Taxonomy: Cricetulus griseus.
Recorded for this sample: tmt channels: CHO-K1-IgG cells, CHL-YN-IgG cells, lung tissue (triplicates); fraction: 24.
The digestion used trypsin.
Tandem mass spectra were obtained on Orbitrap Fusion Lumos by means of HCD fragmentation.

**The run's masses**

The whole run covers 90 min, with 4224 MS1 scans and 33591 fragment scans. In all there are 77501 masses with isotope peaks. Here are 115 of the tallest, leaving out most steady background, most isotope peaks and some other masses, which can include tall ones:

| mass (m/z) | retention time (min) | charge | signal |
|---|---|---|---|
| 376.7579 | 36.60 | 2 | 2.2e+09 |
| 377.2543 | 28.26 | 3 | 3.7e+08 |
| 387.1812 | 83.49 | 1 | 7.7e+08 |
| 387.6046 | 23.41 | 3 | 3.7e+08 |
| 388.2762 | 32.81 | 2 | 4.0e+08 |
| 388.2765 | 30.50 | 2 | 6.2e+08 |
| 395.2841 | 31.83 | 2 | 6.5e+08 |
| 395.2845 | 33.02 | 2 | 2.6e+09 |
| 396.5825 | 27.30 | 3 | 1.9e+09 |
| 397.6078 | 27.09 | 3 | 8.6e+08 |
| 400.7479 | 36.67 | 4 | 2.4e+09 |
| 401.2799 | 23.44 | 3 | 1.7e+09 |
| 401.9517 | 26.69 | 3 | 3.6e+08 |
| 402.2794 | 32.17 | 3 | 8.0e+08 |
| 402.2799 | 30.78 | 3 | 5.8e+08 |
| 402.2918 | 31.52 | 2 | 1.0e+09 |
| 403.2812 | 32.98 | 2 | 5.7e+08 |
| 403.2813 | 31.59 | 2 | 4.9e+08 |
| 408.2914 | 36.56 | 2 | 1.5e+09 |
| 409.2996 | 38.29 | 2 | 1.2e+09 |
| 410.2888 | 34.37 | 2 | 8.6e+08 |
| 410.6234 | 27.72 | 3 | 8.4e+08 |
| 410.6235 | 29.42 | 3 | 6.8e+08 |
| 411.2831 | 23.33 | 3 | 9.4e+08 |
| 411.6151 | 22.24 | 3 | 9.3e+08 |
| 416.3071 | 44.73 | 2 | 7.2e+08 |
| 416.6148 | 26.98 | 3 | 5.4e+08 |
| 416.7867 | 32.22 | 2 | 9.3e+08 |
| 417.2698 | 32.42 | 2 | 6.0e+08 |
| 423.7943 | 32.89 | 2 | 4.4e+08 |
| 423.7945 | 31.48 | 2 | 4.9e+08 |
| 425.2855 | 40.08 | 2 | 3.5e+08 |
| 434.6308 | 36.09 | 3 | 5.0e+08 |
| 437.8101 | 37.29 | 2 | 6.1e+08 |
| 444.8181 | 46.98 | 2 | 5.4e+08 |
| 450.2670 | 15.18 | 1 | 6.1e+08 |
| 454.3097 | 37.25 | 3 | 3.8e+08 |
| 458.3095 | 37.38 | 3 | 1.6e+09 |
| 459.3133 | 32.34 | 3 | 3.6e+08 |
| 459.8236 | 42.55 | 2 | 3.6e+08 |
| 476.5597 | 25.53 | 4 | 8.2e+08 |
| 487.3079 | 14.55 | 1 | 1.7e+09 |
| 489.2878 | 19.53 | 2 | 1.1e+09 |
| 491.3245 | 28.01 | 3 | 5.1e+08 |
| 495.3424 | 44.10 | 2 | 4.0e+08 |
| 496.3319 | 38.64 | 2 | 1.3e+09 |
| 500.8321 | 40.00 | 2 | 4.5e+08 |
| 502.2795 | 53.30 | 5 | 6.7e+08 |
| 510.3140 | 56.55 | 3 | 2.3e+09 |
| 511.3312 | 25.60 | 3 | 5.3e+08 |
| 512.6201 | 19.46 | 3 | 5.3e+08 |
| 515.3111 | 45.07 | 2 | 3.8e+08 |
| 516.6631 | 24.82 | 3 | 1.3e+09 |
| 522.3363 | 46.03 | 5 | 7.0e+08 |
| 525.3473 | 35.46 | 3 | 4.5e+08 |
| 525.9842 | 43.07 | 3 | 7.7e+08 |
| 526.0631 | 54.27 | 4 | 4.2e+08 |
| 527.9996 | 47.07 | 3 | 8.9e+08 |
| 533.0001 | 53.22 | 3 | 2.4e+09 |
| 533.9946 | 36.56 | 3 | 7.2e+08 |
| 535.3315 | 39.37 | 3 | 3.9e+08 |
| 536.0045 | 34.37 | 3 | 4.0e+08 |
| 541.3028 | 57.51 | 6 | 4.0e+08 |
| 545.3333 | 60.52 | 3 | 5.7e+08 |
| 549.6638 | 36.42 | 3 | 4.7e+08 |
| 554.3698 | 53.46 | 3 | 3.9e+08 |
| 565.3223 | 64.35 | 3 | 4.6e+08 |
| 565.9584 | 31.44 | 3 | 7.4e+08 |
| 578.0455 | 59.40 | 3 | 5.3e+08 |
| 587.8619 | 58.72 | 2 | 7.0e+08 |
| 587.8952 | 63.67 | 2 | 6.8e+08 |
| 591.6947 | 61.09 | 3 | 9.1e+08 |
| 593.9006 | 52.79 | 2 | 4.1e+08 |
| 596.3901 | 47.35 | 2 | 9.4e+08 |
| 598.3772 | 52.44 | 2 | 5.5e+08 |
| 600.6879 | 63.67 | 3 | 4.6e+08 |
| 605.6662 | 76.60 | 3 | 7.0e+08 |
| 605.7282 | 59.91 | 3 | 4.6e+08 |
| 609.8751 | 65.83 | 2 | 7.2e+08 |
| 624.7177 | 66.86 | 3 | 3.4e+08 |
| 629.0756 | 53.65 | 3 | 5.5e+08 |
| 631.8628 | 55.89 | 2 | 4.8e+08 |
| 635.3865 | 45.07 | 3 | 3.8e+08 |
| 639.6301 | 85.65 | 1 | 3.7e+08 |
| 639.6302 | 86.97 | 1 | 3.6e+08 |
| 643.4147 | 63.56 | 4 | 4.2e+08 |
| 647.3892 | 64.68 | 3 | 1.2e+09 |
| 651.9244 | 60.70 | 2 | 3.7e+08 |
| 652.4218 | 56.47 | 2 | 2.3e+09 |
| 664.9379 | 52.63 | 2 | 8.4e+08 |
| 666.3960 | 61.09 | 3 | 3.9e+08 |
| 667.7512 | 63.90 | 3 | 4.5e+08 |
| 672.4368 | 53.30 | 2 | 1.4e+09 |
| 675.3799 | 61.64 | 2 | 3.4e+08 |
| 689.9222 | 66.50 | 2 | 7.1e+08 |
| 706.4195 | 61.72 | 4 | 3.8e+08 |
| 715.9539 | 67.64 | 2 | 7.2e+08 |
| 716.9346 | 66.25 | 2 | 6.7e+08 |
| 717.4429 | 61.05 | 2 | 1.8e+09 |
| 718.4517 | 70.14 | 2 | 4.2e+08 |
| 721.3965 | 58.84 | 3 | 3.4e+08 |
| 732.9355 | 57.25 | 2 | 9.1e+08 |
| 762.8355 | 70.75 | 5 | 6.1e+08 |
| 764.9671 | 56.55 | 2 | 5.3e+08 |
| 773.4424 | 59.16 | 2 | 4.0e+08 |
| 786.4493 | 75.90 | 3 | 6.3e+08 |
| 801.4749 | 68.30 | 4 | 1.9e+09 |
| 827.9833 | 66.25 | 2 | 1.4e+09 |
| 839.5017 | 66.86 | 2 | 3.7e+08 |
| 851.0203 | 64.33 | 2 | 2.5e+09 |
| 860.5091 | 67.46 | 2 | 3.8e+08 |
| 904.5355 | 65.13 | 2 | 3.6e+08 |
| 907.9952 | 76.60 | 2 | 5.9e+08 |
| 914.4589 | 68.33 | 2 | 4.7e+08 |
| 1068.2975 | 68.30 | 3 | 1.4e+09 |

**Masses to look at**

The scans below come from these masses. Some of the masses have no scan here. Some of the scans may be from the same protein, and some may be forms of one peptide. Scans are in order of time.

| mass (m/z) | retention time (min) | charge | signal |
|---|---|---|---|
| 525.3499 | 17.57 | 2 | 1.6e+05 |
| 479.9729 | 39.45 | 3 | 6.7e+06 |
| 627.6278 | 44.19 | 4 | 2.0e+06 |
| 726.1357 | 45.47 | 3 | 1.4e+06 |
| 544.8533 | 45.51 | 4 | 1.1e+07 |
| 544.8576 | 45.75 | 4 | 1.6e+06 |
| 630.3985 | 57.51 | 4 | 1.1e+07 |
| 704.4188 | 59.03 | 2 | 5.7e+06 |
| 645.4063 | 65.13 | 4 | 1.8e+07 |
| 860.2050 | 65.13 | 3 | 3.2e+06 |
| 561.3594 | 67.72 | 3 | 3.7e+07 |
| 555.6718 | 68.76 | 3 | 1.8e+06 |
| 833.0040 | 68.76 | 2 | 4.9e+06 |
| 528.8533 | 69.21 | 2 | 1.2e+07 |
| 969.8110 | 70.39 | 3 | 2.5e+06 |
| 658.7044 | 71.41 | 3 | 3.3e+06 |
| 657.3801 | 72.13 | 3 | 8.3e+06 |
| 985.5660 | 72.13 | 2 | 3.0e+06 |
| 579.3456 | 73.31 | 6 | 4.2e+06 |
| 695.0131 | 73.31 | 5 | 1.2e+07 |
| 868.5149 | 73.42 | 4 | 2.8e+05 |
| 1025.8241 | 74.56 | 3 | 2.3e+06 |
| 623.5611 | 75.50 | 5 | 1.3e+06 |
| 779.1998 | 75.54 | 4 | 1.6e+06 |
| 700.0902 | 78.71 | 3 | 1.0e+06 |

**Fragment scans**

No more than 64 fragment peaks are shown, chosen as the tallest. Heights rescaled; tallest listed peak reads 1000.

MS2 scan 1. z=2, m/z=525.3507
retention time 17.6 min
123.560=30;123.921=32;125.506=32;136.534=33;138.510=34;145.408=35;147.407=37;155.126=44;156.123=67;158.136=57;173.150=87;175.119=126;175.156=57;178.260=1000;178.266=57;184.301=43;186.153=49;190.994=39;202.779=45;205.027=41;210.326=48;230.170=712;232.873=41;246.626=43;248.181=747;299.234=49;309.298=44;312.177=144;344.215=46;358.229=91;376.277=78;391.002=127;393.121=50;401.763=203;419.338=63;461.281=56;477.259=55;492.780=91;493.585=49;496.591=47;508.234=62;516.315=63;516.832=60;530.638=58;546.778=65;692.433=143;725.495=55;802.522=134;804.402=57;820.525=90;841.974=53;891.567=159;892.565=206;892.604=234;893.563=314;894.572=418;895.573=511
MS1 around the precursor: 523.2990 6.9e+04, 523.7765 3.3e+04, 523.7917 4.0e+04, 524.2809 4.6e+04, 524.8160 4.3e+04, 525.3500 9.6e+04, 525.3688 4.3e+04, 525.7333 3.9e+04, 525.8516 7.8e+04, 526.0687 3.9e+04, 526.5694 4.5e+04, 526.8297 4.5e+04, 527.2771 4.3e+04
Fragment matches: -
Sequence: no reliable match

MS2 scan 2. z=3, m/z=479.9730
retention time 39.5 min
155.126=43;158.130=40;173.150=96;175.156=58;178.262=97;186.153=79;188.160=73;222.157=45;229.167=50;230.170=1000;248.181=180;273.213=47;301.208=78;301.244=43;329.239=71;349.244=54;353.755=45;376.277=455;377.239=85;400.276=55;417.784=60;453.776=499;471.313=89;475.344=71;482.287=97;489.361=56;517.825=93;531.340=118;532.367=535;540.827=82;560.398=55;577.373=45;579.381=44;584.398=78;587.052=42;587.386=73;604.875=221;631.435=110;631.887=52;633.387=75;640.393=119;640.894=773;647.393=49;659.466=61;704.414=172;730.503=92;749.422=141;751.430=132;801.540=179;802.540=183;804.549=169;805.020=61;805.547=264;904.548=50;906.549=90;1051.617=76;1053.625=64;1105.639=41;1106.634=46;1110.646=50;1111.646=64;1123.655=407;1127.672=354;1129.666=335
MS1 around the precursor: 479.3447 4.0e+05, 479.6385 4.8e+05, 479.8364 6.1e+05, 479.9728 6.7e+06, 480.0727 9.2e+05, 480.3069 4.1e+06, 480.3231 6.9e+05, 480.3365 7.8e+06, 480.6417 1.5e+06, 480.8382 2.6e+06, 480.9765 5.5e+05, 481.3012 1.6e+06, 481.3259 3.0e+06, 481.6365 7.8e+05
Fragment matches: 376.277 y1; 475.344 y2; 532.367 y3; 647.393 y4; 704.414 y5; 531.340 y6++; 377.239 b1; 906.549 b4; 453.776 b4++; 482.287 b5++; 349.244 a1; 230.170 whole tag
Sequence: (+229.16)-FK(+229.16)GDGVK(+229.16) 0.99

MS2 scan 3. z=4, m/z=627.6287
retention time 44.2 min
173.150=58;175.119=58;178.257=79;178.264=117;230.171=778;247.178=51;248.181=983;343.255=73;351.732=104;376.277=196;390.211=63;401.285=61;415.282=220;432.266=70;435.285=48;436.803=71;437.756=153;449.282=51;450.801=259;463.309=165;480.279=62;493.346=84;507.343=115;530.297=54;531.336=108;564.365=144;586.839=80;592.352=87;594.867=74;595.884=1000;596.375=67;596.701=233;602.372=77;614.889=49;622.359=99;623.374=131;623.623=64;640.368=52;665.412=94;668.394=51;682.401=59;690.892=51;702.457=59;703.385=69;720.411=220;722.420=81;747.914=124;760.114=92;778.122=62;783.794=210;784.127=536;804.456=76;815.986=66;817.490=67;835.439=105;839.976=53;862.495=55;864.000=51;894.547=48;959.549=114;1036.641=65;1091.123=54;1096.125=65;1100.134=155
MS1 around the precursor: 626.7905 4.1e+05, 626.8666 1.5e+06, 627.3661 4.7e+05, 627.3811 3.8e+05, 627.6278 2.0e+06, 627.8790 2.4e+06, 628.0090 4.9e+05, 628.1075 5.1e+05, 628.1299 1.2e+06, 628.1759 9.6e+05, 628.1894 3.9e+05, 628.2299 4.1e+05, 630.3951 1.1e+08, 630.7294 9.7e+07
Fragment matches: 376.277 y1; 463.309 y2; 592.352 y3; 720.411 y4; 835.439 y5; 640.368 y7++; 690.892 y8++; 747.914 y9++; 804.456 y10++; 839.976 y11++; 722.420 y13+++; 343.255 b1; 415.282 b3++; 450.801 b4++; 507.343 b5++; 564.365 b6++; 614.889 b7++; 894.547 b10++; 596.701 b10+++; 682.401 b12+++; 703.385 y4-NH3; 623.374 precursor-NH3++++; 230.171 whole tag; 623.623 precursor-NH3++++ iso1
Sequence: (+229.16)-LK(+229.16)EAINTSK(+229.16)DQESK(+229.16) 0.99

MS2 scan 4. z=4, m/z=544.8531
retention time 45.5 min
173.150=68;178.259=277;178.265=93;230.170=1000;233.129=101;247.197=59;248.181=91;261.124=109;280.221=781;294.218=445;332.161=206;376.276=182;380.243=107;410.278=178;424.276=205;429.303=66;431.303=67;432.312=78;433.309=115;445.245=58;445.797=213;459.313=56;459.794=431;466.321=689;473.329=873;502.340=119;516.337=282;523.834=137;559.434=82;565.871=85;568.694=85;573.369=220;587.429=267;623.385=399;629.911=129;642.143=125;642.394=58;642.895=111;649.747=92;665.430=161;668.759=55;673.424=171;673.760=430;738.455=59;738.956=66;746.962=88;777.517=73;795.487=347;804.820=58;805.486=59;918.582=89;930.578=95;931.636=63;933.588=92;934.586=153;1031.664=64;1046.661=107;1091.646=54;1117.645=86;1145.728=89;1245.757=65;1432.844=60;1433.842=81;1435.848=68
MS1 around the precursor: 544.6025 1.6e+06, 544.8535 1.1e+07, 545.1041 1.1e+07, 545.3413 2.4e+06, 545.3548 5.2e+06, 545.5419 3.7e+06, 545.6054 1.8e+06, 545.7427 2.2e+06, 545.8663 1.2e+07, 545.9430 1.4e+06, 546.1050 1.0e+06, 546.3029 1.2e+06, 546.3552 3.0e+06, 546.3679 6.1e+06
Fragment matches: 376.276 y1; 473.329 y2; 931.636 y4; 466.321 y4++; 1046.661 y5; 523.834 y5++; 1145.728 y6; 573.369 y6++; 629.911 y7++; 665.430 y8++; 746.962 y9++; 795.487 y10++; 587.429 b1; 294.218 b1++; 424.276 b3++; 918.582 b4; 459.794 b4++; 1031.664 b5; 516.337 b5++; 565.871 b6++; 1245.757 b7; 623.385 b7++; 568.694 b9+++; 738.455 y9-NH3++; 559.434 a1; 233.129 internal PY-CO; 261.124 internal PY; 332.161 internal PYA; 445.245 internal PYAI; 459.313 internal TK(+229.16); 230.170 whole tag; 738.956 y9-NH3++ iso1
Sequence: (+229.16)-K(+229.16)PYAIVDTK(+229.16)PK(+229.16) 0.99

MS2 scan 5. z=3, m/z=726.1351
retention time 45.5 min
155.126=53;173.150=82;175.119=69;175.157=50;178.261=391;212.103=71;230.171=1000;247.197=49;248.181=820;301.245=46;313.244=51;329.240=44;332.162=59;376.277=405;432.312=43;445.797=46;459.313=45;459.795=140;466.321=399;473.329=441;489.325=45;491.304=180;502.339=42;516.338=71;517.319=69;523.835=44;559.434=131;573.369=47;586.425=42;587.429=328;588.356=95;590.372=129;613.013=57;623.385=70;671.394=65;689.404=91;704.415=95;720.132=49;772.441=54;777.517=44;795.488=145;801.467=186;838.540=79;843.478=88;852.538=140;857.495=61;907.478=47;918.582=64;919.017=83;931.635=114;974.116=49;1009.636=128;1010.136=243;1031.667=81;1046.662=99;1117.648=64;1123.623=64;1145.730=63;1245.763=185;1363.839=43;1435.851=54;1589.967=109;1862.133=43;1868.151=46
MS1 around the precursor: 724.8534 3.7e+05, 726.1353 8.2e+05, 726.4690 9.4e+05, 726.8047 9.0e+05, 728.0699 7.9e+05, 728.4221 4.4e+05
The same neutral mass as scan 4, in a different charge state and at about the same time. The peaks in common include scan 4's y2, y4, y4++, y5, y5++, y6, y6++ and y10++.
Fragment matches: 376.277 y1; 473.329 y2; 931.635 y4; 466.321 y4++; 1046.662 y5; 523.835 y5++; 1145.730 y6; 573.369 y6++; 1589.967 y10; 795.488 y10++; 587.429 b1; 918.582 b4; 459.795 b4++; 1031.667 b5; 516.338 b5++; 1245.763 b7; 623.385 b7++; 852.538 b9++; 559.434 a1; 720.132 precursor-H2O+++; 332.162 internal PYA; 671.394 internal DTK(+229.16)P; 230.171 whole tag
Sequence: (+229.16)-K(+229.16)PYAIVDTK(+229.16)PK(+229.16) 0.99

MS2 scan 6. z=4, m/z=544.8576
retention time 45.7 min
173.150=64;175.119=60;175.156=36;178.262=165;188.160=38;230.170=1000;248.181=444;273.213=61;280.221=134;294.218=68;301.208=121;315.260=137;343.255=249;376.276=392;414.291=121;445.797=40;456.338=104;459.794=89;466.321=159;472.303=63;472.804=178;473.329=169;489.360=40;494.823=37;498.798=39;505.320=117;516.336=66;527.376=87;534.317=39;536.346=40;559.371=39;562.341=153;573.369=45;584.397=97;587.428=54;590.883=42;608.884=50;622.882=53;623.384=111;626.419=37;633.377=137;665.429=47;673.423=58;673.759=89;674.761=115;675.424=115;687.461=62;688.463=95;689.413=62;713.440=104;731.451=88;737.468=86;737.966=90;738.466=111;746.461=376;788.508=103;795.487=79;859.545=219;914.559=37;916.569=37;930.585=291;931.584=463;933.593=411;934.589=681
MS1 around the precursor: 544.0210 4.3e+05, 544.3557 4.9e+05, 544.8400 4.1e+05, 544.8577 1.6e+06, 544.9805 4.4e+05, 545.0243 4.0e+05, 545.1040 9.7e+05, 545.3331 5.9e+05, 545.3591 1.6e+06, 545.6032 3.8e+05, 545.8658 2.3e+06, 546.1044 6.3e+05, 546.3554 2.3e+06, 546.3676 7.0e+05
The same neutral mass as scan 5, at another charge and at about the same time. Recurring here: scan 5's b4++, b5++, b7++, y1, y2, y4++, y6++ and y10++.
Fragment matches: 376.276 y1; 473.329 y2; 466.321 y4++; 573.369 y6++; 665.429 y8++; 795.487 y10++; 587.428 b1; 294.218 b1++; 459.794 b4++; 516.336 b5++; 623.384 b7++; 230.170 whole tag
Sequence: (+229.16)-K(+229.16)PYAIVDTK(+229.16)PK(+229.16) 0.90

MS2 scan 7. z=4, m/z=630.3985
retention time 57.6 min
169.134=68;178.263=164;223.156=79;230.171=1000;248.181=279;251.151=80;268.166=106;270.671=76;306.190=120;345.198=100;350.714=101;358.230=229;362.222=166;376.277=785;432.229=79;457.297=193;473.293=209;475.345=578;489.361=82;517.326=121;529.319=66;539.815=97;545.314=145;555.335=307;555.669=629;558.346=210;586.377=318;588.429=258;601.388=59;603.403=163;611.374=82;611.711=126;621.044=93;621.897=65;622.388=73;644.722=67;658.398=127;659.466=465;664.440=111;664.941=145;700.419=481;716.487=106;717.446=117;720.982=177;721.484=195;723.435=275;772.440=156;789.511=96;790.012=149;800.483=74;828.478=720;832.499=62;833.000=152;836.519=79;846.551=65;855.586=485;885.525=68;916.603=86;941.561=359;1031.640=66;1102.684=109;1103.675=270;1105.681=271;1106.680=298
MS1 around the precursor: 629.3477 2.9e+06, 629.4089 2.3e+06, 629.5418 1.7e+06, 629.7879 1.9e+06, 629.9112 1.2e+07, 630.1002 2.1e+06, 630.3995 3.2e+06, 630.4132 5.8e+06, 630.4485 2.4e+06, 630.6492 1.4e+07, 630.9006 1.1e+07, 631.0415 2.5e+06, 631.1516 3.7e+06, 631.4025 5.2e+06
Fragment matches: 376.277 y1; 475.345 y2; 588.429 y3; 659.466 y4; 855.586 y6; 664.440 y8++; 720.982 y9++; 789.511 y10++; 1031.640 y15++; 358.230 b1; 457.297 b2; 558.346 b3; 700.419 b5; 828.478 b6; 941.561 b7; 539.815 b8++; 832.499 b11++; 555.335 b11+++; 611.374 b4-H2O; 800.483 a6; 223.156 internal LH-CO; 251.151 internal LH; 268.166 internal PVA; 473.293 internal K(+229.16)D; 586.377 internal LK(+229.16)D; 723.435 internal HLK(+229.16)D; 230.171 whole tag; 664.941 y8++ iso1; 721.484 y9++ iso1; 790.012 y10++ iso1
Sequence: (+229.16)-QVTAAQLHLK(+229.16)DPVAIVK(+229.16) 0.99

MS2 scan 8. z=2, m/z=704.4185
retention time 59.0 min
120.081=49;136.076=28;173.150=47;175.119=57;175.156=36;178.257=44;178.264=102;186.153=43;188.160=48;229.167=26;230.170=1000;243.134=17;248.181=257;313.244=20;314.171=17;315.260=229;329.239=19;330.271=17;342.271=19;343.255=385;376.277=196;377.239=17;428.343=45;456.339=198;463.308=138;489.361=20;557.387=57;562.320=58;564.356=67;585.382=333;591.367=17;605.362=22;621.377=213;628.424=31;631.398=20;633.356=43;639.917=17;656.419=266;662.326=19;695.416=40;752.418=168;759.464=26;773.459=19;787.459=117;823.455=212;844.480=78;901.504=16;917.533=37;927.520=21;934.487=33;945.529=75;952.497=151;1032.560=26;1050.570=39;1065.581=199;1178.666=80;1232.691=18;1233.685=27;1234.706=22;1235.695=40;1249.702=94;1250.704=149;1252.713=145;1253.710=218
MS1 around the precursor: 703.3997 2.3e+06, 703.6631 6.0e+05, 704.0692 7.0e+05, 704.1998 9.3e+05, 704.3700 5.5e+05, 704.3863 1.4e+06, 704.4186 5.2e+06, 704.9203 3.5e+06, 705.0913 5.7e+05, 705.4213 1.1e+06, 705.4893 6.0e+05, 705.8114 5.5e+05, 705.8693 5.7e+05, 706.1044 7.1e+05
Fragment matches: 376.277 y1; 463.308 y2; 564.356 y3; 621.377 y4; 752.418 y5; 823.455 y6; 952.497 y7; 1065.581 y8; 343.255 b1; 456.339 b2; 585.382 b3; 656.419 b4; 787.459 b5; 844.480 b6; 945.529 b7; 1032.560 b8; 934.487 y7-H2O; 927.520 b7-H2O; 315.260 a1; 428.343 a2; 557.387 a3; 628.424 a4; 759.464 a5; 917.533 a7; 695.416 precursor-H2O++; 243.134 internal LE; 314.171 internal LEA; 230.170 whole tag
Sequence: (+229.16)-LLEAMGTSK(+229.16) 0.99

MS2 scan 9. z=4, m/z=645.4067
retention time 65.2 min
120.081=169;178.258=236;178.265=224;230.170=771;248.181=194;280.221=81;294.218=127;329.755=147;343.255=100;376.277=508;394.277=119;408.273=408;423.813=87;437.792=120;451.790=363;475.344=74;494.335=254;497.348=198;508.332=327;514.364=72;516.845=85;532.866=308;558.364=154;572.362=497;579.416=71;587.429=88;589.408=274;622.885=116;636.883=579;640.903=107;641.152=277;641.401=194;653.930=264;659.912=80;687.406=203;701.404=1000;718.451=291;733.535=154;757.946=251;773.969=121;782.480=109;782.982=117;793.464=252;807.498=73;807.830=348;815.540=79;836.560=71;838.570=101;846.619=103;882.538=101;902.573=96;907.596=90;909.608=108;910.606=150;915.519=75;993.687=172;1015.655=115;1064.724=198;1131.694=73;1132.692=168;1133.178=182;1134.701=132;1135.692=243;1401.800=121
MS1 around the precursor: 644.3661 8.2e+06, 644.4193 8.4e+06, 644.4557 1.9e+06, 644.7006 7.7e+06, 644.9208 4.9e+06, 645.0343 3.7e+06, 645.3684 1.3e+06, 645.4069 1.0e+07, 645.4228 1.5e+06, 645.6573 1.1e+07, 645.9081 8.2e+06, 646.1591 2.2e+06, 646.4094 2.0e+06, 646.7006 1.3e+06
Fragment matches: 376.277 y1; 733.535 y2; 846.619 y3; 423.813 y3++; 993.687 y4; 497.348 y4++; 1064.724 y5; 532.866 y5++; 589.408 y6++; 653.930 y7++; 718.451 y8++; 782.480 y9++; 882.538 y11++; 587.429 b1; 294.218 b1++; 815.540 b3; 408.273 b3++; 902.573 b4; 451.790 b4++; 1015.655 b5; 508.332 b5++; 572.362 b6++; 636.883 b7++; 1401.800 b8; 701.404 b8++; 757.946 b9++; 793.464 b10++; 773.969 y9-NH3++; 640.903 precursor-H2O++++; 641.152 precursor-NH3++++; 120.081 imm F; 230.170 whole tag; 641.401 precursor-NH3++++ iso1; 782.982 y9++ iso1
Sequence: (+229.16)-K(+229.16)VESLQEEIAFLK(+229.16)K(+229.16) 0.99

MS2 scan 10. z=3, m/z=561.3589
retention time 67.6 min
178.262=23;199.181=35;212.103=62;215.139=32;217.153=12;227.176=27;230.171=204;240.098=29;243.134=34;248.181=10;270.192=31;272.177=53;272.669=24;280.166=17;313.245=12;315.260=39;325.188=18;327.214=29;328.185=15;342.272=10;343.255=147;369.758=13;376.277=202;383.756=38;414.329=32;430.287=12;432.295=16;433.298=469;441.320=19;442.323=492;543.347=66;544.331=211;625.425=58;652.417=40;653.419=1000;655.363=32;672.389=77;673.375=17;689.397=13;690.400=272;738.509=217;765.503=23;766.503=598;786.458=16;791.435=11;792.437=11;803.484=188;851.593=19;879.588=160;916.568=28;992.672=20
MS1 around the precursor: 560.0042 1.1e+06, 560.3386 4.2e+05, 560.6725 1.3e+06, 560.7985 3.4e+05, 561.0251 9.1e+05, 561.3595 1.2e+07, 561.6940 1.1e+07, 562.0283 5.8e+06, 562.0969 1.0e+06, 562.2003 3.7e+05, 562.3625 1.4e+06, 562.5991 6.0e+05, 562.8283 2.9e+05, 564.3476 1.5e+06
Fragment matches: 376.277 y1; 433.298 y2; 217.153 y2++; 690.400 y4; 803.484 y5; 916.568 y6; 343.255 b1; 442.323 b2; 653.419 b4; 766.503 b5; 879.588 b6; 992.672 b7; 543.347 y3-H2O; 544.331 y3-NH3; 272.669 y3-NH3++; 672.389 y4-H2O; 673.375 y4-NH3; 786.458 y5-NH3; 315.260 a1; 414.329 a2; 625.425 a4; 738.509 a5; 851.593 a6; 199.181 internal IL-CO; 212.103 internal PN; 215.139 internal LE-CO; 227.176 internal IL; 243.134 internal LE; 325.188 internal PNI; 230.171 whole tag
Sequence: (+229.16)-IVPNILLEQGK(+229.16) 0.99

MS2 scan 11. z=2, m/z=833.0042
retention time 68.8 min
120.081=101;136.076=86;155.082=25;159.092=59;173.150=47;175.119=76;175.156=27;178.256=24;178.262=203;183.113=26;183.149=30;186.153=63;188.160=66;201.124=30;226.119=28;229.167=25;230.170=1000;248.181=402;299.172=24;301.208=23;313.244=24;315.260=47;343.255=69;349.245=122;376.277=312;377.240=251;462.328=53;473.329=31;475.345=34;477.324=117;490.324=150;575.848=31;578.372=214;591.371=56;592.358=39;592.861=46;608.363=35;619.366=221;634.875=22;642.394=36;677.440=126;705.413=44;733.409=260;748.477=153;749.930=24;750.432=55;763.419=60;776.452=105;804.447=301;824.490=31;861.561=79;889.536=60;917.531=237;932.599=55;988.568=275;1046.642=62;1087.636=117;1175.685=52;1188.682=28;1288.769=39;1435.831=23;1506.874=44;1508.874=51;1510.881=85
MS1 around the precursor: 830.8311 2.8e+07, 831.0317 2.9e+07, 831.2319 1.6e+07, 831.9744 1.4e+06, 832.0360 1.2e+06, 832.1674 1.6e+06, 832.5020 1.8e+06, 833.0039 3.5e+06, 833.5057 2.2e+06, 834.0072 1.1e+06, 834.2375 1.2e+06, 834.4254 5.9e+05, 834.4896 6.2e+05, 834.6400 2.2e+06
Fragment matches: 376.277 y1; 477.324 y2; 578.372 y3; 677.440 y4; 748.477 y5; 861.561 y6; 932.599 y7; 1046.642 y8; 1175.685 y9; 1288.769 y10; 377.240 b1; 490.324 b2; 619.366 b3; 733.409 b4; 804.447 b5; 917.531 b6; 988.568 b7; 1087.636 b8; 1188.682 b9; 349.245 a1; 462.328 a2; 591.371 a3; 705.413 a4; 776.452 a5; 889.536 a6; 824.490 precursor-NH3++; 183.113 internal VT-H2O; 201.124 internal VT; 299.172 internal NAL; 120.081 imm F; 230.170 whole tag
Sequence: (+229.16)-FLENALAVTTK(+229.16) 0.99

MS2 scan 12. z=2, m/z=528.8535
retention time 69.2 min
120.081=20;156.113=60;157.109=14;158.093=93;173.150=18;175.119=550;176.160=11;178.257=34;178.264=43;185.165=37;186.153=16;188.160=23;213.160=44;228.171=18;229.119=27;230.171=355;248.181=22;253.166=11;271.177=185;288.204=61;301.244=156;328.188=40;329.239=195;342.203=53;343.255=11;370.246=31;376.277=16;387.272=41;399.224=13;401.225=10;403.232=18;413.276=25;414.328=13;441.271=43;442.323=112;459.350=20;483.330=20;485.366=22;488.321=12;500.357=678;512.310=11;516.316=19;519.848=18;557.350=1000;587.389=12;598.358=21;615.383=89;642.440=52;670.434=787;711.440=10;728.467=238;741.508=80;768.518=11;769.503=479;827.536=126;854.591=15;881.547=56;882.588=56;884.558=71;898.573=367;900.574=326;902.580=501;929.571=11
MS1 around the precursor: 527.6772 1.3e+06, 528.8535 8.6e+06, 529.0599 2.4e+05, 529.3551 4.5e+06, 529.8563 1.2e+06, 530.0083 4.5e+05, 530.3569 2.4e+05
Fragment matches: 175.119 y1; 288.204 y2; 387.272 y3; 500.357 y4; 615.383 y5; 728.467 y6; 329.239 b1; 442.323 b2; 557.350 b3; 670.434 b4; 769.503 b5; 882.588 b6; 157.109 y1-H2O; 158.093 y1-NH3; 271.177 y2-NH3; 370.246 y3-NH3; 483.330 y4-NH3; 598.358 y5-NH3; 711.440 y6-NH3; 301.244 a1; 414.328 a2; 642.440 a4; 741.508 a5; 854.591 a6; 519.848 precursor-H2O++; 185.165 internal LV-CO; 213.160 internal LV; 229.119 internal LD; 328.188 internal DLV; 342.203 internal LDL; 441.271 internal LDLV; 230.171 whole tag
Sequence: (+229.16)-VLDLVLR 0.99

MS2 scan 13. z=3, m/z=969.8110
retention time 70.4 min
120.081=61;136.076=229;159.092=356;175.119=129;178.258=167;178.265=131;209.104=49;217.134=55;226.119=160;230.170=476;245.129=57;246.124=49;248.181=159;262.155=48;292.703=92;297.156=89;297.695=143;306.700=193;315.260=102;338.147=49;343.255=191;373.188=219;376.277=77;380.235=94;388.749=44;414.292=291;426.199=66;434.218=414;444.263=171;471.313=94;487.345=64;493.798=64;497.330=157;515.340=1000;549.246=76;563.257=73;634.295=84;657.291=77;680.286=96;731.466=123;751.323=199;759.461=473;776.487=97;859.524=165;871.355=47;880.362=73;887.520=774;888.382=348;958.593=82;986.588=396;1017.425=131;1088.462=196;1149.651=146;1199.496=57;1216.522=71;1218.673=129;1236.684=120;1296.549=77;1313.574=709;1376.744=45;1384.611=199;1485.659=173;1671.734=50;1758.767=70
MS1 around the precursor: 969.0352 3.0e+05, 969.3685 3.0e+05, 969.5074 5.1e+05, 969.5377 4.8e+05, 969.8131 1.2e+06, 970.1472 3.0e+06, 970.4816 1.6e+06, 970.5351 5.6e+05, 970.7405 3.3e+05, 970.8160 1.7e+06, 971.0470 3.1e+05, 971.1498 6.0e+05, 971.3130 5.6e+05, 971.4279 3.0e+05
Fragment matches: 175.119 y1; 434.218 y3; 549.246 y4; 680.286 y5; 751.323 y6; 888.382 y7; 1017.425 y8; 1088.462 y9; 1216.522 y10; 1313.574 y11; 657.291 y11++; 1384.611 y12; 1485.659 y13; 1671.734 y14; 1758.767 y15; 343.255 b1; 414.292 b2; 515.340 b3; 759.461 b5; 887.520 b6; 986.588 b7; 1149.651 b8; 1236.684 b9; 871.355 y7-NH3; 1199.496 y10-NH3; 1296.549 y11-NH3; 497.330 b3-H2O; 1218.673 b9-H2O; 315.260 a1; 487.345 a3; 731.466 a5; 859.524 a6; 958.593 a7; 209.104 internal HA; 217.134 internal PF-CO; 226.119 internal PQ; 245.129 internal PF; 297.156 internal APQ; 338.147 internal AEH; 373.188 internal PFQ; 426.199 internal PQAE; 563.257 internal PQAEH; 634.295 internal PQAEHA; 120.081 imm F; 136.076 imm Y; 159.092 imm W; 230.170 whole tag
Sequence: (+229.16)-IATPFQVYSWTAPQAEHAMDC(+57.02)VR 0.99

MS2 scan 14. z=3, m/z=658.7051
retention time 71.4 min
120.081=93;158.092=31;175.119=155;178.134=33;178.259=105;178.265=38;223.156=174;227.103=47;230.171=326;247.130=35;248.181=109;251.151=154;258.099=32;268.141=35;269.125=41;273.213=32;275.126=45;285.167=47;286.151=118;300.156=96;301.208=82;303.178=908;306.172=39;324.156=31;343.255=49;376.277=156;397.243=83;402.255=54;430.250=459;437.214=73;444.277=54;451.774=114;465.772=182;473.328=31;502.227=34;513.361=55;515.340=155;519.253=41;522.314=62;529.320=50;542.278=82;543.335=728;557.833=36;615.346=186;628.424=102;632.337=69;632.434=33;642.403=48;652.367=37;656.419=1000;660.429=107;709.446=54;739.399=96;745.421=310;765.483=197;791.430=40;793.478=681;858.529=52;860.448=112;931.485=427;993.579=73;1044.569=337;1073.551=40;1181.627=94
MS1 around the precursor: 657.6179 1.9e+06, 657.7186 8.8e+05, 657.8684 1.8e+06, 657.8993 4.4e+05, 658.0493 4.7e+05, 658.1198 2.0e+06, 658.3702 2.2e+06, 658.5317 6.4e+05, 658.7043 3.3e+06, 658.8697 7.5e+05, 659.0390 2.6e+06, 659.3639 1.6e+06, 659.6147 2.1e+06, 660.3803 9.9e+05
Fragment matches: 175.119 y1; 303.178 y2; 519.253 y4; 632.337 y5; 745.421 y6; 860.448 y7; 931.485 y8; 1044.569 y9; 1181.627 y10; 301.208 b1; 430.250 b2; 543.335 b3; 656.419 b4; 793.478 b5; 397.243 b5++; 465.772 b6++; 522.314 b7++; 557.833 b8++; 615.346 b9++; 158.092 y1-NH3; 285.167 y2-H2O; 286.151 y2-NH3; 502.227 y4-NH3; 273.213 a1; 402.255 a2; 515.340 a3; 628.424 a4; 765.483 a5; 223.156 internal IH-CO; 247.130 internal HH-CO; 251.151 internal IH; 275.126 internal HH; 300.156 internal LAD; 437.214 internal HLAD; 230.171 whole tag
Sequence: (+229.16)-AEIIHHLADLLTDQR 0.99

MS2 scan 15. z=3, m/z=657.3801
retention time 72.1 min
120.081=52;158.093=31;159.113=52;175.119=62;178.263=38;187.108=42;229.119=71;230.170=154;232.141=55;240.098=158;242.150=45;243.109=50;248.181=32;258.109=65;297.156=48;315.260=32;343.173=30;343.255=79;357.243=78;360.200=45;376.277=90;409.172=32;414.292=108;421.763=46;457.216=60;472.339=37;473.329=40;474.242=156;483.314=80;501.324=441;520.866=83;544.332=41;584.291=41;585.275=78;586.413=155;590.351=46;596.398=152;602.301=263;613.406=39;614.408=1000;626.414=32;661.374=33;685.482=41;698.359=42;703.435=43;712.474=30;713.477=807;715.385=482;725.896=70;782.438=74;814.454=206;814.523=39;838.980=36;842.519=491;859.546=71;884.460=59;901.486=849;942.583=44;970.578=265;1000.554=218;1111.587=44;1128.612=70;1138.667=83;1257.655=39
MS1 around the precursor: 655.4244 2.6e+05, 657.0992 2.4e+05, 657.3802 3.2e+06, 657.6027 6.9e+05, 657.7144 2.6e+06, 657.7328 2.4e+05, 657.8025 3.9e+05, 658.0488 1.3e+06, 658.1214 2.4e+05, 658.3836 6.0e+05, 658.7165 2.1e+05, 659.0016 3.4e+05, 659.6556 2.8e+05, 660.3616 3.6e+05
Fragment matches: 175.119 y1; 232.141 y2; 360.200 y3; 474.242 y4; 602.301 y5; 715.385 y6; 814.454 y7; 901.486 y8; 1000.554 y9; 1128.612 y10; 1257.655 y11; 343.255 b1; 414.292 b2; 501.324 b3; 614.408 b4; 713.477 b5; 842.519 b6; 970.578 b7; 158.093 y1-NH3; 343.173 y3-NH3; 457.216 y4-NH3; 585.275 y5-NH3; 698.359 y6-NH3; 884.460 y8-NH3; 1111.587 y10-NH3; 483.314 b3-H2O; 596.398 b4-H2O; 1138.667 b9-H2O; 315.260 a1; 473.329 a3; 586.413 a4; 685.482 a5; 814.523 a6; 942.583 a7; 159.113 internal VS-CO; 187.108 internal VS; 229.119 internal VE; 240.098 internal EQ-H2O; 242.150 internal LQ; 243.109 internal QN; 258.109 internal EQ; 230.170 whole tag
Sequence: (+229.16)-LASIVEQVSVLQNQGR 0.99

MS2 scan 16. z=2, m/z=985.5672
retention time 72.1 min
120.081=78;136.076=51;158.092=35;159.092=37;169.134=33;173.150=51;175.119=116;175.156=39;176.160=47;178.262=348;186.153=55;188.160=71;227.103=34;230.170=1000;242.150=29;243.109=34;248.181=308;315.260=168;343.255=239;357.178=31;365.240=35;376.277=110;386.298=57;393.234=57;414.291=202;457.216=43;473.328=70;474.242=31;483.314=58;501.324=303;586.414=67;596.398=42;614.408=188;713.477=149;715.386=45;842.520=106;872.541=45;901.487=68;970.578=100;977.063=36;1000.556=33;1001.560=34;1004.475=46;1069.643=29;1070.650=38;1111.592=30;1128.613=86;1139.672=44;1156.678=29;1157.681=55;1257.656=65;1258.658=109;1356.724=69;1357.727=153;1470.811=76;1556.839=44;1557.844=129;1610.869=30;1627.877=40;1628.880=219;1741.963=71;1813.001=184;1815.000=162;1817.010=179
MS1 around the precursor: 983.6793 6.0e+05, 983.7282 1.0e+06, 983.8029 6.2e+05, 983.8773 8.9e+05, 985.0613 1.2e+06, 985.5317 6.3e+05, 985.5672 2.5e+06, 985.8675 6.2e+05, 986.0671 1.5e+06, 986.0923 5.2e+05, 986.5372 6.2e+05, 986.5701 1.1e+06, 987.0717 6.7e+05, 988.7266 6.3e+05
The same neutral mass as scan 15, at another charge and at about the same time. Shared peaks include scan 15's b7, y1, y4, y6, y8, y9, y10 and y11.
Fragment matches: 175.119 y1; 474.242 y4; 715.386 y6; 901.487 y8; 1000.556 y9; 1128.613 y10; 1257.656 y11; 1356.724 y12; 1556.839 y14; 1627.877 y15; 343.255 b1; 414.291 b2; 501.324 b3; 614.408 b4; 713.477 b5; 842.520 b6; 970.578 b7; 1069.643 b8; 1156.678 b9; 158.092 y1-NH3; 457.216 y4-NH3; 1111.592 y10-NH3; 483.314 b3-H2O; 596.398 b4-H2O; 315.260 a1; 386.298 a2; 473.328 a3; 586.414 a4; 357.178 internal VEQ; 230.170 whole tag; 1001.560 y9 iso1; 1070.650 b8 iso1
Sequence: (+229.16)-LASIVEQVSVLQNQGR 0.99

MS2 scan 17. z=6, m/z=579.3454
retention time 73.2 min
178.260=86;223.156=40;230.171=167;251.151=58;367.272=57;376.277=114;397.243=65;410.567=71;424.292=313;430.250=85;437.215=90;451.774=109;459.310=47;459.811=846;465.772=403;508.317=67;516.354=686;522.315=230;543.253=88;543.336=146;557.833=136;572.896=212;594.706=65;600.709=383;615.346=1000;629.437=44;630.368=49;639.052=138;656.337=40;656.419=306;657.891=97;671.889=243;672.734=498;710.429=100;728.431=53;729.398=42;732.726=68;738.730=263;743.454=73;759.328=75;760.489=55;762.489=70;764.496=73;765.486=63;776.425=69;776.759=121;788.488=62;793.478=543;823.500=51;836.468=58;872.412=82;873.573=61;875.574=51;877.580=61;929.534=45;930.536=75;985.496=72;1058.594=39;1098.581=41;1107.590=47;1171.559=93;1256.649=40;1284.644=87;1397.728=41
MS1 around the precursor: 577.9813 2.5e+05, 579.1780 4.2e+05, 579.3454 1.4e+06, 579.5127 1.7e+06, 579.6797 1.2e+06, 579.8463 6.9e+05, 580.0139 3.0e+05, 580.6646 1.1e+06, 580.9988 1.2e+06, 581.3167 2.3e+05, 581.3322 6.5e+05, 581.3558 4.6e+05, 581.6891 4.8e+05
Relative to scan 14, this peptide measures about 1496.94 Da heavier. Shared peaks include scan 14's b3, b4, b5, b5++, b6++, b7++, b8++ and b9++.
Fragment matches: 376.277 y1; 367.272 y2++; 424.292 y3++; 459.811 y4++; 516.354 y5++; 572.896 y6++; 629.437 y7++; 600.709 y11+++; 639.052 y12+++; 672.734 y13+++; 710.429 y14+++; 430.250 b2; 543.336 b3; 656.419 b4; 793.478 b5; 397.243 b5++; 930.536 b6; 465.772 b6++; 522.315 b7++; 557.833 b8++; 615.346 b9++; 410.567 b9+++; 671.889 b10++; 728.431 b11++; 836.468 b13++; 1107.590 b17++; 738.730 b17+++; 776.425 b18+++; 1098.581 b17-H2O++; 765.486 a5; 223.156 internal IH-CO; 251.151 internal IH; 437.215 internal HLAD; 543.253 internal QREE; 230.171 whole tag; 776.759 b18+++ iso1
Sequence: (+229.16)-AEIIHHLADLLTDQREEILLANK(+229.16)K(+229.16) 0.99

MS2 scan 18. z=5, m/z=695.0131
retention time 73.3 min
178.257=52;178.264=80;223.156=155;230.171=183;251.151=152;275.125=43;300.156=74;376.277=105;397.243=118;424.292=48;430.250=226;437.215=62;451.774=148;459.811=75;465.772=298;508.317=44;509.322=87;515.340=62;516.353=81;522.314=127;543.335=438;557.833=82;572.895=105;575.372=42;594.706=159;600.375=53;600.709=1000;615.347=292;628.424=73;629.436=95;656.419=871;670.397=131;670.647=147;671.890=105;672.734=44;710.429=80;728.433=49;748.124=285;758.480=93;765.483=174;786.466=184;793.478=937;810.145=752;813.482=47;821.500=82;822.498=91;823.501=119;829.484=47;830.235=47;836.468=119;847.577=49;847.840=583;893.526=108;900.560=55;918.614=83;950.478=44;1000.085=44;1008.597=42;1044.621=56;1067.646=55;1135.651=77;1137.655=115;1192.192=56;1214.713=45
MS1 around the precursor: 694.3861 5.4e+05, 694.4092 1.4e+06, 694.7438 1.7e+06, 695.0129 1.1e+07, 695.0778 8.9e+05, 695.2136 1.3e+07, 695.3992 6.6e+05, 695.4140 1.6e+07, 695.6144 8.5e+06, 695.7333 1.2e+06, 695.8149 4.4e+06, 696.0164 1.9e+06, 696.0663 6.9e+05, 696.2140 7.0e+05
The same neutral mass as scan 17, at another charge and at about the same time. The peaks in common include that scan's y3++, y4++, y5++, y6++, y7++, y11+++, y13+++ and y14+++.
Fragment matches: 376.277 y1; 847.577 y3; 424.292 y3++; 918.614 y4; 459.811 y4++; 516.353 y5++; 572.895 y6++; 629.436 y7++; 758.480 y9++; 900.560 y11++; 600.709 y11+++; 1008.597 y13++; 672.734 y13+++; 710.429 y14+++; 748.124 y15+++; 786.466 y16+++; 1214.713 y17++; 810.145 y17+++; 847.840 y18+++; 893.526 y19+++; 430.250 b2; 543.335 b3; 656.419 b4; 793.478 b5; 397.243 b5++; 465.772 b6++; 522.314 b7++; 557.833 b8++; 615.347 b9++; 671.890 b10++; 728.433 b11++; 836.468 b13++; 1000.085 y13-NH3++; 515.340 a3; 628.424 a4; 765.483 a5; 223.156 internal IH-CO; 251.151 internal IH; 275.125 internal HH; 300.156 internal LAD; 437.215 internal HLAD; 230.171 whole tag
Sequence: (+229.16)-AEIIHHLADLLTDQREEILLANK(+229.16)K(+229.16) 0.99

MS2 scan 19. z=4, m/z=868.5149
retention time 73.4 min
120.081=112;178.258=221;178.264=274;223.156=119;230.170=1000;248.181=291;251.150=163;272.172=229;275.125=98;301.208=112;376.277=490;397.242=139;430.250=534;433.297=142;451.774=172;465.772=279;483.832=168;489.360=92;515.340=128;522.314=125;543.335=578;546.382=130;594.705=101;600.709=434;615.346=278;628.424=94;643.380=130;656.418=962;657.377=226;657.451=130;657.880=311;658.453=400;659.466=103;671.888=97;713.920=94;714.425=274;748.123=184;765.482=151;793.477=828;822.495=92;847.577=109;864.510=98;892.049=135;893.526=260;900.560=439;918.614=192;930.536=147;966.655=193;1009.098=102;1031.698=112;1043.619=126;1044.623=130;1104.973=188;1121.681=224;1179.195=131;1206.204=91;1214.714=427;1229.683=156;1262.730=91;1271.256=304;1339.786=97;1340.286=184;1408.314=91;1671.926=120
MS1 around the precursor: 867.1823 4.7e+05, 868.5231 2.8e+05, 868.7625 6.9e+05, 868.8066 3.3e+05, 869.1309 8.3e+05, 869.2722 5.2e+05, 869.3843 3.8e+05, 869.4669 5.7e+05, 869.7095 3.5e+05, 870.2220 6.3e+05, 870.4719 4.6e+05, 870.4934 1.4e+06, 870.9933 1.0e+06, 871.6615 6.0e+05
The same neutral mass as scan 18, at another charge and at about the same time. Recurring here: scan 18's y1, y3, y4, y11++, y11+++, y15+++, y17++ and y19+++.
Fragment matches: 376.277 y1; 847.577 y3; 918.614 y4; 1031.698 y5; 900.560 y11++; 600.709 y11+++; 1121.681 y15++; 748.123 y15+++; 1179.195 y16++; 1214.714 y17++; 1271.256 y18++; 1339.786 y19++; 893.526 y19+++; 1408.314 y20++; 301.208 b1; 430.250 b2; 543.335 b3; 656.418 b4; 793.477 b5; 397.242 b5++; 930.536 b6; 465.772 b6++; 1043.619 b7; 522.314 b7++; 1229.683 b9; 615.346 b9++; 671.888 b10++; 1671.926 b13; 892.049 y11-NH3++; 1206.204 y17-NH3++; 515.340 a3; 628.424 a4; 765.482 a5; 223.156 internal IH-CO; 251.150 internal IH; 275.125 internal HH; 230.170 whole tag; 1044.623 b7 iso1; 1340.286 y19++ iso1
Sequence: (+229.16)-AEIIHHLADLLTDQREEILLANK(+229.16)K(+229.16) 0.99

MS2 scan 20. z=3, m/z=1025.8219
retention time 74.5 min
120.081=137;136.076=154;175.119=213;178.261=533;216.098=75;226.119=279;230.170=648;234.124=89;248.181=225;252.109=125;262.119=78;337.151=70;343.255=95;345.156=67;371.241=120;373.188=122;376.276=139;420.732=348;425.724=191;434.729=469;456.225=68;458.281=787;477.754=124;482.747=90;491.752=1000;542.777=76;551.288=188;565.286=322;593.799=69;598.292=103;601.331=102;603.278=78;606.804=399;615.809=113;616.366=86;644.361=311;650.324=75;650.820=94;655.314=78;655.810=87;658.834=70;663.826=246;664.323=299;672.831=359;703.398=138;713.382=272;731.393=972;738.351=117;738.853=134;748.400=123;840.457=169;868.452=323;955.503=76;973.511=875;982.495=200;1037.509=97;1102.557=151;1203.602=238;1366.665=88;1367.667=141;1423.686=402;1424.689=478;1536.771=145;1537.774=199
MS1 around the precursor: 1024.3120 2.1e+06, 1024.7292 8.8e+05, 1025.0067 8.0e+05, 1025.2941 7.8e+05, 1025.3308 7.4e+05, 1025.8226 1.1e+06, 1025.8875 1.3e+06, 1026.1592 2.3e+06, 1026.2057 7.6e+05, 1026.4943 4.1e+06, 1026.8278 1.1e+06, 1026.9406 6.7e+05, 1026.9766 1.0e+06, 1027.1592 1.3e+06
Fragment matches: 175.119 y1; 1037.509 y8; 343.255 b1; 458.281 b2; 644.361 b3; 731.393 b4; 868.452 b5; 434.729 b5++; 982.495 b6; 491.752 b6++; 565.286 b7++; 615.809 b8++; 672.831 b9++; 738.351 b10++; 371.241 y3-CH4SO; 601.331 y5-CH4SO; 748.400 y6-CH4SO; 973.511 y8-CH4SO; 1102.557 y9-CH4SO; 1203.602 y10-CH4SO; 1366.665 y11-CH4SO; 1423.686 y12-CH4SO; 1536.771 y13-CH4SO; 713.382 b4-H2O; 425.724 b5-H2O++; 482.747 b6-H2O++; 606.804 b8-H2O++; 663.826 b9-H2O++; 664.323 b9-NH3++; 616.366 a3; 703.398 a4; 840.457 a5; 216.098 internal TN; 226.119 internal PQ; 234.124 internal NF-CO; 252.109 internal HN; 262.119 internal NF; 373.188 internal PQF; 603.278 internal PQFTE; 120.081 imm F; 136.076 imm Y; 230.170 whole tag; 738.853 b10++ iso1; 1367.667 y11-CH4SO iso1; 1424.689 y12-CH4SO iso1; 1537.774 y13-CH4SO iso1
Sequence: (+229.16)-LDWSHNFTNMLGYTEPQFTELM(+15.99)R 0.98

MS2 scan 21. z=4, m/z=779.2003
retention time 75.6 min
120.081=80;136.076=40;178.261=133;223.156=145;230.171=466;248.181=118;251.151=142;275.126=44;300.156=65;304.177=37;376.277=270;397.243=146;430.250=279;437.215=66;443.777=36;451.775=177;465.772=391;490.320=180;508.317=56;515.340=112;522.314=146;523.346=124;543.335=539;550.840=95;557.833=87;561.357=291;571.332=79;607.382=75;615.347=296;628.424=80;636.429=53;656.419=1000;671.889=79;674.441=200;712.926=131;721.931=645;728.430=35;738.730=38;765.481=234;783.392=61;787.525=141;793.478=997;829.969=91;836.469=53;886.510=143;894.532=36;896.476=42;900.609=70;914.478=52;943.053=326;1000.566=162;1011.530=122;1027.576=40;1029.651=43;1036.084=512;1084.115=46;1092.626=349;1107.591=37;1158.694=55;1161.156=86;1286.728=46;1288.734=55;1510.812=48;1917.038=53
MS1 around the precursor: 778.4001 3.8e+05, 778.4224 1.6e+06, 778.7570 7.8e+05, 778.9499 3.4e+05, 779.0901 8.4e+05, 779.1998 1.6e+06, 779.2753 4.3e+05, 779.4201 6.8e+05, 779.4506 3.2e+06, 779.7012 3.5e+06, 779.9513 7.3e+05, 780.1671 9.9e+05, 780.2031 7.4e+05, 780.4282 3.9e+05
Relative to scan 17, the neutral mass is about 357.26 Da lighter. Recurring here: that scan's b8++, b9++, b10++, b11++, b13++, b17++, b17+++ and y1.
Fragment matches: 376.277 y1; 490.320 y2; 561.357 y3; 674.441 y4; 787.525 y5; 900.609 y6; 1029.651 y7; 1158.694 y8; 721.931 y10++; 829.969 y12++; 886.510 y13++; 943.053 y14++; 1000.566 y15++; 1036.084 y16++; 1092.626 y17++; 1161.156 y18++; 430.250 b2; 543.335 b3; 656.419 b4; 793.478 b5; 397.243 b5++; 465.772 b6++; 522.314 b7++; 557.833 b8++; 615.347 b9++; 671.889 b10++; 728.430 b11++; 836.469 b13++; 1107.591 b17++; 738.730 b17+++; 571.332 y8-NH3++; 712.926 y10-H2O++; 1027.576 y16-NH3++; 1084.115 y17-NH3++; 515.340 a3; 628.424 a4; 765.481 a5; 223.156 internal IH-CO; 251.151 internal IH; 275.126 internal HH; 300.156 internal LAD; 437.215 internal HLAD; 230.171 whole tag
Sequence: (+229.16)-AEIIHHLADLLTDQREEILLANK(+229.16) 0.99

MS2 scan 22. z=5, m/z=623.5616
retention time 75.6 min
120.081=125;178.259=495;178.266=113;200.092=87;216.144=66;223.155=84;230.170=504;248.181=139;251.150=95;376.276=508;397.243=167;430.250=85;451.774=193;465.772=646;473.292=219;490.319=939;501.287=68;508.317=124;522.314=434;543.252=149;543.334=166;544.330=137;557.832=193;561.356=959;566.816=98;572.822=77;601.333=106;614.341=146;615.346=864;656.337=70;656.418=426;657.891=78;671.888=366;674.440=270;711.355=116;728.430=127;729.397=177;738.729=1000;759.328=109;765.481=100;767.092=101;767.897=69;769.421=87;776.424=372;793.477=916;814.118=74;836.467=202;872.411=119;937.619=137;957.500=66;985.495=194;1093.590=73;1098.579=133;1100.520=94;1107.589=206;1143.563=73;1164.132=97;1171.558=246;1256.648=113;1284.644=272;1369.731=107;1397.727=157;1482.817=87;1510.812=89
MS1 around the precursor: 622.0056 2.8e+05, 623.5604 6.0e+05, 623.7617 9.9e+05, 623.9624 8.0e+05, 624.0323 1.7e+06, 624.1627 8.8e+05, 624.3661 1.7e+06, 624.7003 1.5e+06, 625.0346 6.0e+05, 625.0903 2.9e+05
The same neutral mass as scan 21, in a different charge state and at about the same time. Recurring here: that scan's b11++, b13++, b17++, b17+++, y1, y2, y3 and y4.
Fragment matches: 376.276 y1; 490.319 y2; 561.356 y3; 674.440 y4; 430.250 b2; 543.334 b3; 656.418 b4; 793.477 b5; 397.243 b5++; 465.772 b6++; 522.314 b7++; 557.832 b8++; 615.346 b9++; 671.888 b10++; 728.430 b11++; 836.467 b13++; 1107.589 b17++; 738.729 b17+++; 1164.132 b18++; 776.424 b18+++; 814.118 b19+++; 473.292 y2-NH3; 544.330 y3-NH3; 1098.579 b17-H2O++; 765.481 a5; 223.155 internal IH-CO; 251.150 internal IH; 543.252 internal QREE; 230.170 whole tag
Sequence: (+229.16)-AEIIHHLADLLTDQREEILLANK(+229.16) 0.99

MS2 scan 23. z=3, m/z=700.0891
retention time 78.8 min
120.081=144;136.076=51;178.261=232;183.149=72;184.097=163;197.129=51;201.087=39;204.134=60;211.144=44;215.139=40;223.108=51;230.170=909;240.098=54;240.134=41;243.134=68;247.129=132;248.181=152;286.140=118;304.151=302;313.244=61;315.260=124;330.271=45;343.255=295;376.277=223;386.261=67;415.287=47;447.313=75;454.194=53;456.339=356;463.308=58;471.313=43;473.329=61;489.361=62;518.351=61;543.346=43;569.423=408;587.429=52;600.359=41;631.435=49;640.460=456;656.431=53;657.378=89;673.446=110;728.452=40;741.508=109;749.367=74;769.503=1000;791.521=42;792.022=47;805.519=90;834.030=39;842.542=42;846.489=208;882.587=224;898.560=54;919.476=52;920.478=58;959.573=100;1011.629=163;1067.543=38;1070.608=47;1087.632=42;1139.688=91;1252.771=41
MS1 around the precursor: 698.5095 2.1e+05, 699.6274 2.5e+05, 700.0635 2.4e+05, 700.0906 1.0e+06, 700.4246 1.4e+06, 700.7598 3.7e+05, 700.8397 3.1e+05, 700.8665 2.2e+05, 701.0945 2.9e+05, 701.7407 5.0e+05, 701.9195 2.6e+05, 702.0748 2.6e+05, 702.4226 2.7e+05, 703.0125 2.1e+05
Fragment matches: 376.277 y1; 846.489 y5; 959.573 y6; 1087.632 y7; 343.255 b1; 456.339 b2; 569.423 b3; 640.460 b4; 769.503 b5; 882.587 b6; 1011.629 b7; 1139.688 b8; 1252.771 b9; 415.287 y2-H2O; 543.346 y3-H2O; 1070.608 y7-NH3; 315.260 a1; 741.508 a5; 201.087 internal AE; 215.139 internal EL-CO; 243.134 internal EL; 286.140 internal K(+100.02)G; 230.170 whole tag
Sequence: (+229.16)-ILLAELEQLK(+100.02)GQGK(+229.16) 0.85

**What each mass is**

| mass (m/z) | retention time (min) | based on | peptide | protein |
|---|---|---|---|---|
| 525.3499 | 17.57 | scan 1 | unknown | - |
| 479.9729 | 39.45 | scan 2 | (+229.16)-FK(+229.16)GDGVK(+229.16) | Dab2 |
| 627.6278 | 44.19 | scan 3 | (+229.16)-LK(+229.16)EAINTSK(+229.16)DQESK(+229.16) | Snap29 |
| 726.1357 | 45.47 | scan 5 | (+229.16)-K(+229.16)PYAIVDTK(+229.16)PK(+229.16) | Ndufb6 |
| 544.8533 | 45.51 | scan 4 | (+229.16)-K(+229.16)PYAIVDTK(+229.16)PK(+229.16) | Ndufb6 |
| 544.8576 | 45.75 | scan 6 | (+229.16)-K(+229.16)PYAIVDTK(+229.16)PK(+229.16) | Ndufb6 |
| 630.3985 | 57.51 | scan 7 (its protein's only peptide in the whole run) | (+229.16)-QVTAAQLHLK(+229.16)DPVAIVK(+229.16) | Mrpl13 (rests on one peptide) |
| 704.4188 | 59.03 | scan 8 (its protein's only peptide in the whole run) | (+229.16)-LLEAMGTSK(+229.16) | Fam32a (rests on one peptide) |
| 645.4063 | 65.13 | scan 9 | (+229.16)-K(+229.16)VESLQEEIAFLK(+229.16)K(+229.16) | VIM |
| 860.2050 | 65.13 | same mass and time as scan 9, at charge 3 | (+229.16)-K(+229.16)VESLQEEIAFLK(+229.16)K(+229.16) | VIM |
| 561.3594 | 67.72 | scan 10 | (+229.16)-IVPNILLEQGK(+229.16) | Citrate synthase (A0A9J7F5P3) |
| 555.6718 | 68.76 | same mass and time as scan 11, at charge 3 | (+229.16)-FLENALAVTTK(+229.16) | Cluh |
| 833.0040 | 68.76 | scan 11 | (+229.16)-FLENALAVTTK(+229.16) | Cluh |
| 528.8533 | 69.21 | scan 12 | (+229.16)-VLDLVLR | Cluh |
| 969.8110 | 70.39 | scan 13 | (+229.16)-IATPFQVYSWTAPQAEHAMDC(+57.02)VR | Cluh |
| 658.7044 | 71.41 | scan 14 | (+229.16)-AEIIHHLADLLTDQR | Aldh18a1 |
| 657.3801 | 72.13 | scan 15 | (+229.16)-LASIVEQVSVLQNQGR | Aldh18a1 |
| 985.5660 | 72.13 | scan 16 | (+229.16)-LASIVEQVSVLQNQGR | Aldh18a1 |
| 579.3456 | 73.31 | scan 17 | (+229.16)-AEIIHHLADLLTDQREEILLANK(+229.16)K(+229.16) | Aldh18a1 |
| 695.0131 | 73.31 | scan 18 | (+229.16)-AEIIHHLADLLTDQREEILLANK(+229.16)K(+229.16) | Aldh18a1 |
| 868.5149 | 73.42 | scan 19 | (+229.16)-AEIIHHLADLLTDQREEILLANK(+229.16)K(+229.16) | Aldh18a1 |
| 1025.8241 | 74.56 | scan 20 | (+229.16)-LDWSHNFTNMLGYTEPQFTELM(+15.99)R | Citrate synthase (A0A9J7F5P3) |
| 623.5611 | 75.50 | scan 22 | (+229.16)-AEIIHHLADLLTDQREEILLANK(+229.16) | Aldh18a1 |
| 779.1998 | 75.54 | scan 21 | (+229.16)-AEIIHHLADLLTDQREEILLANK(+229.16) | Aldh18a1 |
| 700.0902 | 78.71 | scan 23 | (+229.16)-ILLAELEQLK(+100.02)GQGK(+229.16) | VIM |

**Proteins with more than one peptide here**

- Scans 9 and 23: 2 peptides of Vimentin (VIM, P48670). These scans cover residues 112-125 and 205-218 of its 448 residues.
- Scans 10 and 20: 2 peptides of Citrate synthase (Cs, A0A9J7F5P3). These scans cover residues 234-256 and 383-393 of its 466 residues.
- Scans 11, 12 and 13: 3 peptides of Clustered mitochondria protein homolog (Cluh, A0A9J7GCB7). These scans cover residues 351-373, 831-837 and 1165-1175 of its 1348 residues.
- Scans 14, 15, 16, 17, 18, 19, 21 and 22: 4 peptides of Delta-1-pyrroline-5-carboxylate synthase (Aldh18a1, G3HXX8). These scans cover residues 95-110 and 386-409 of its 795 residues.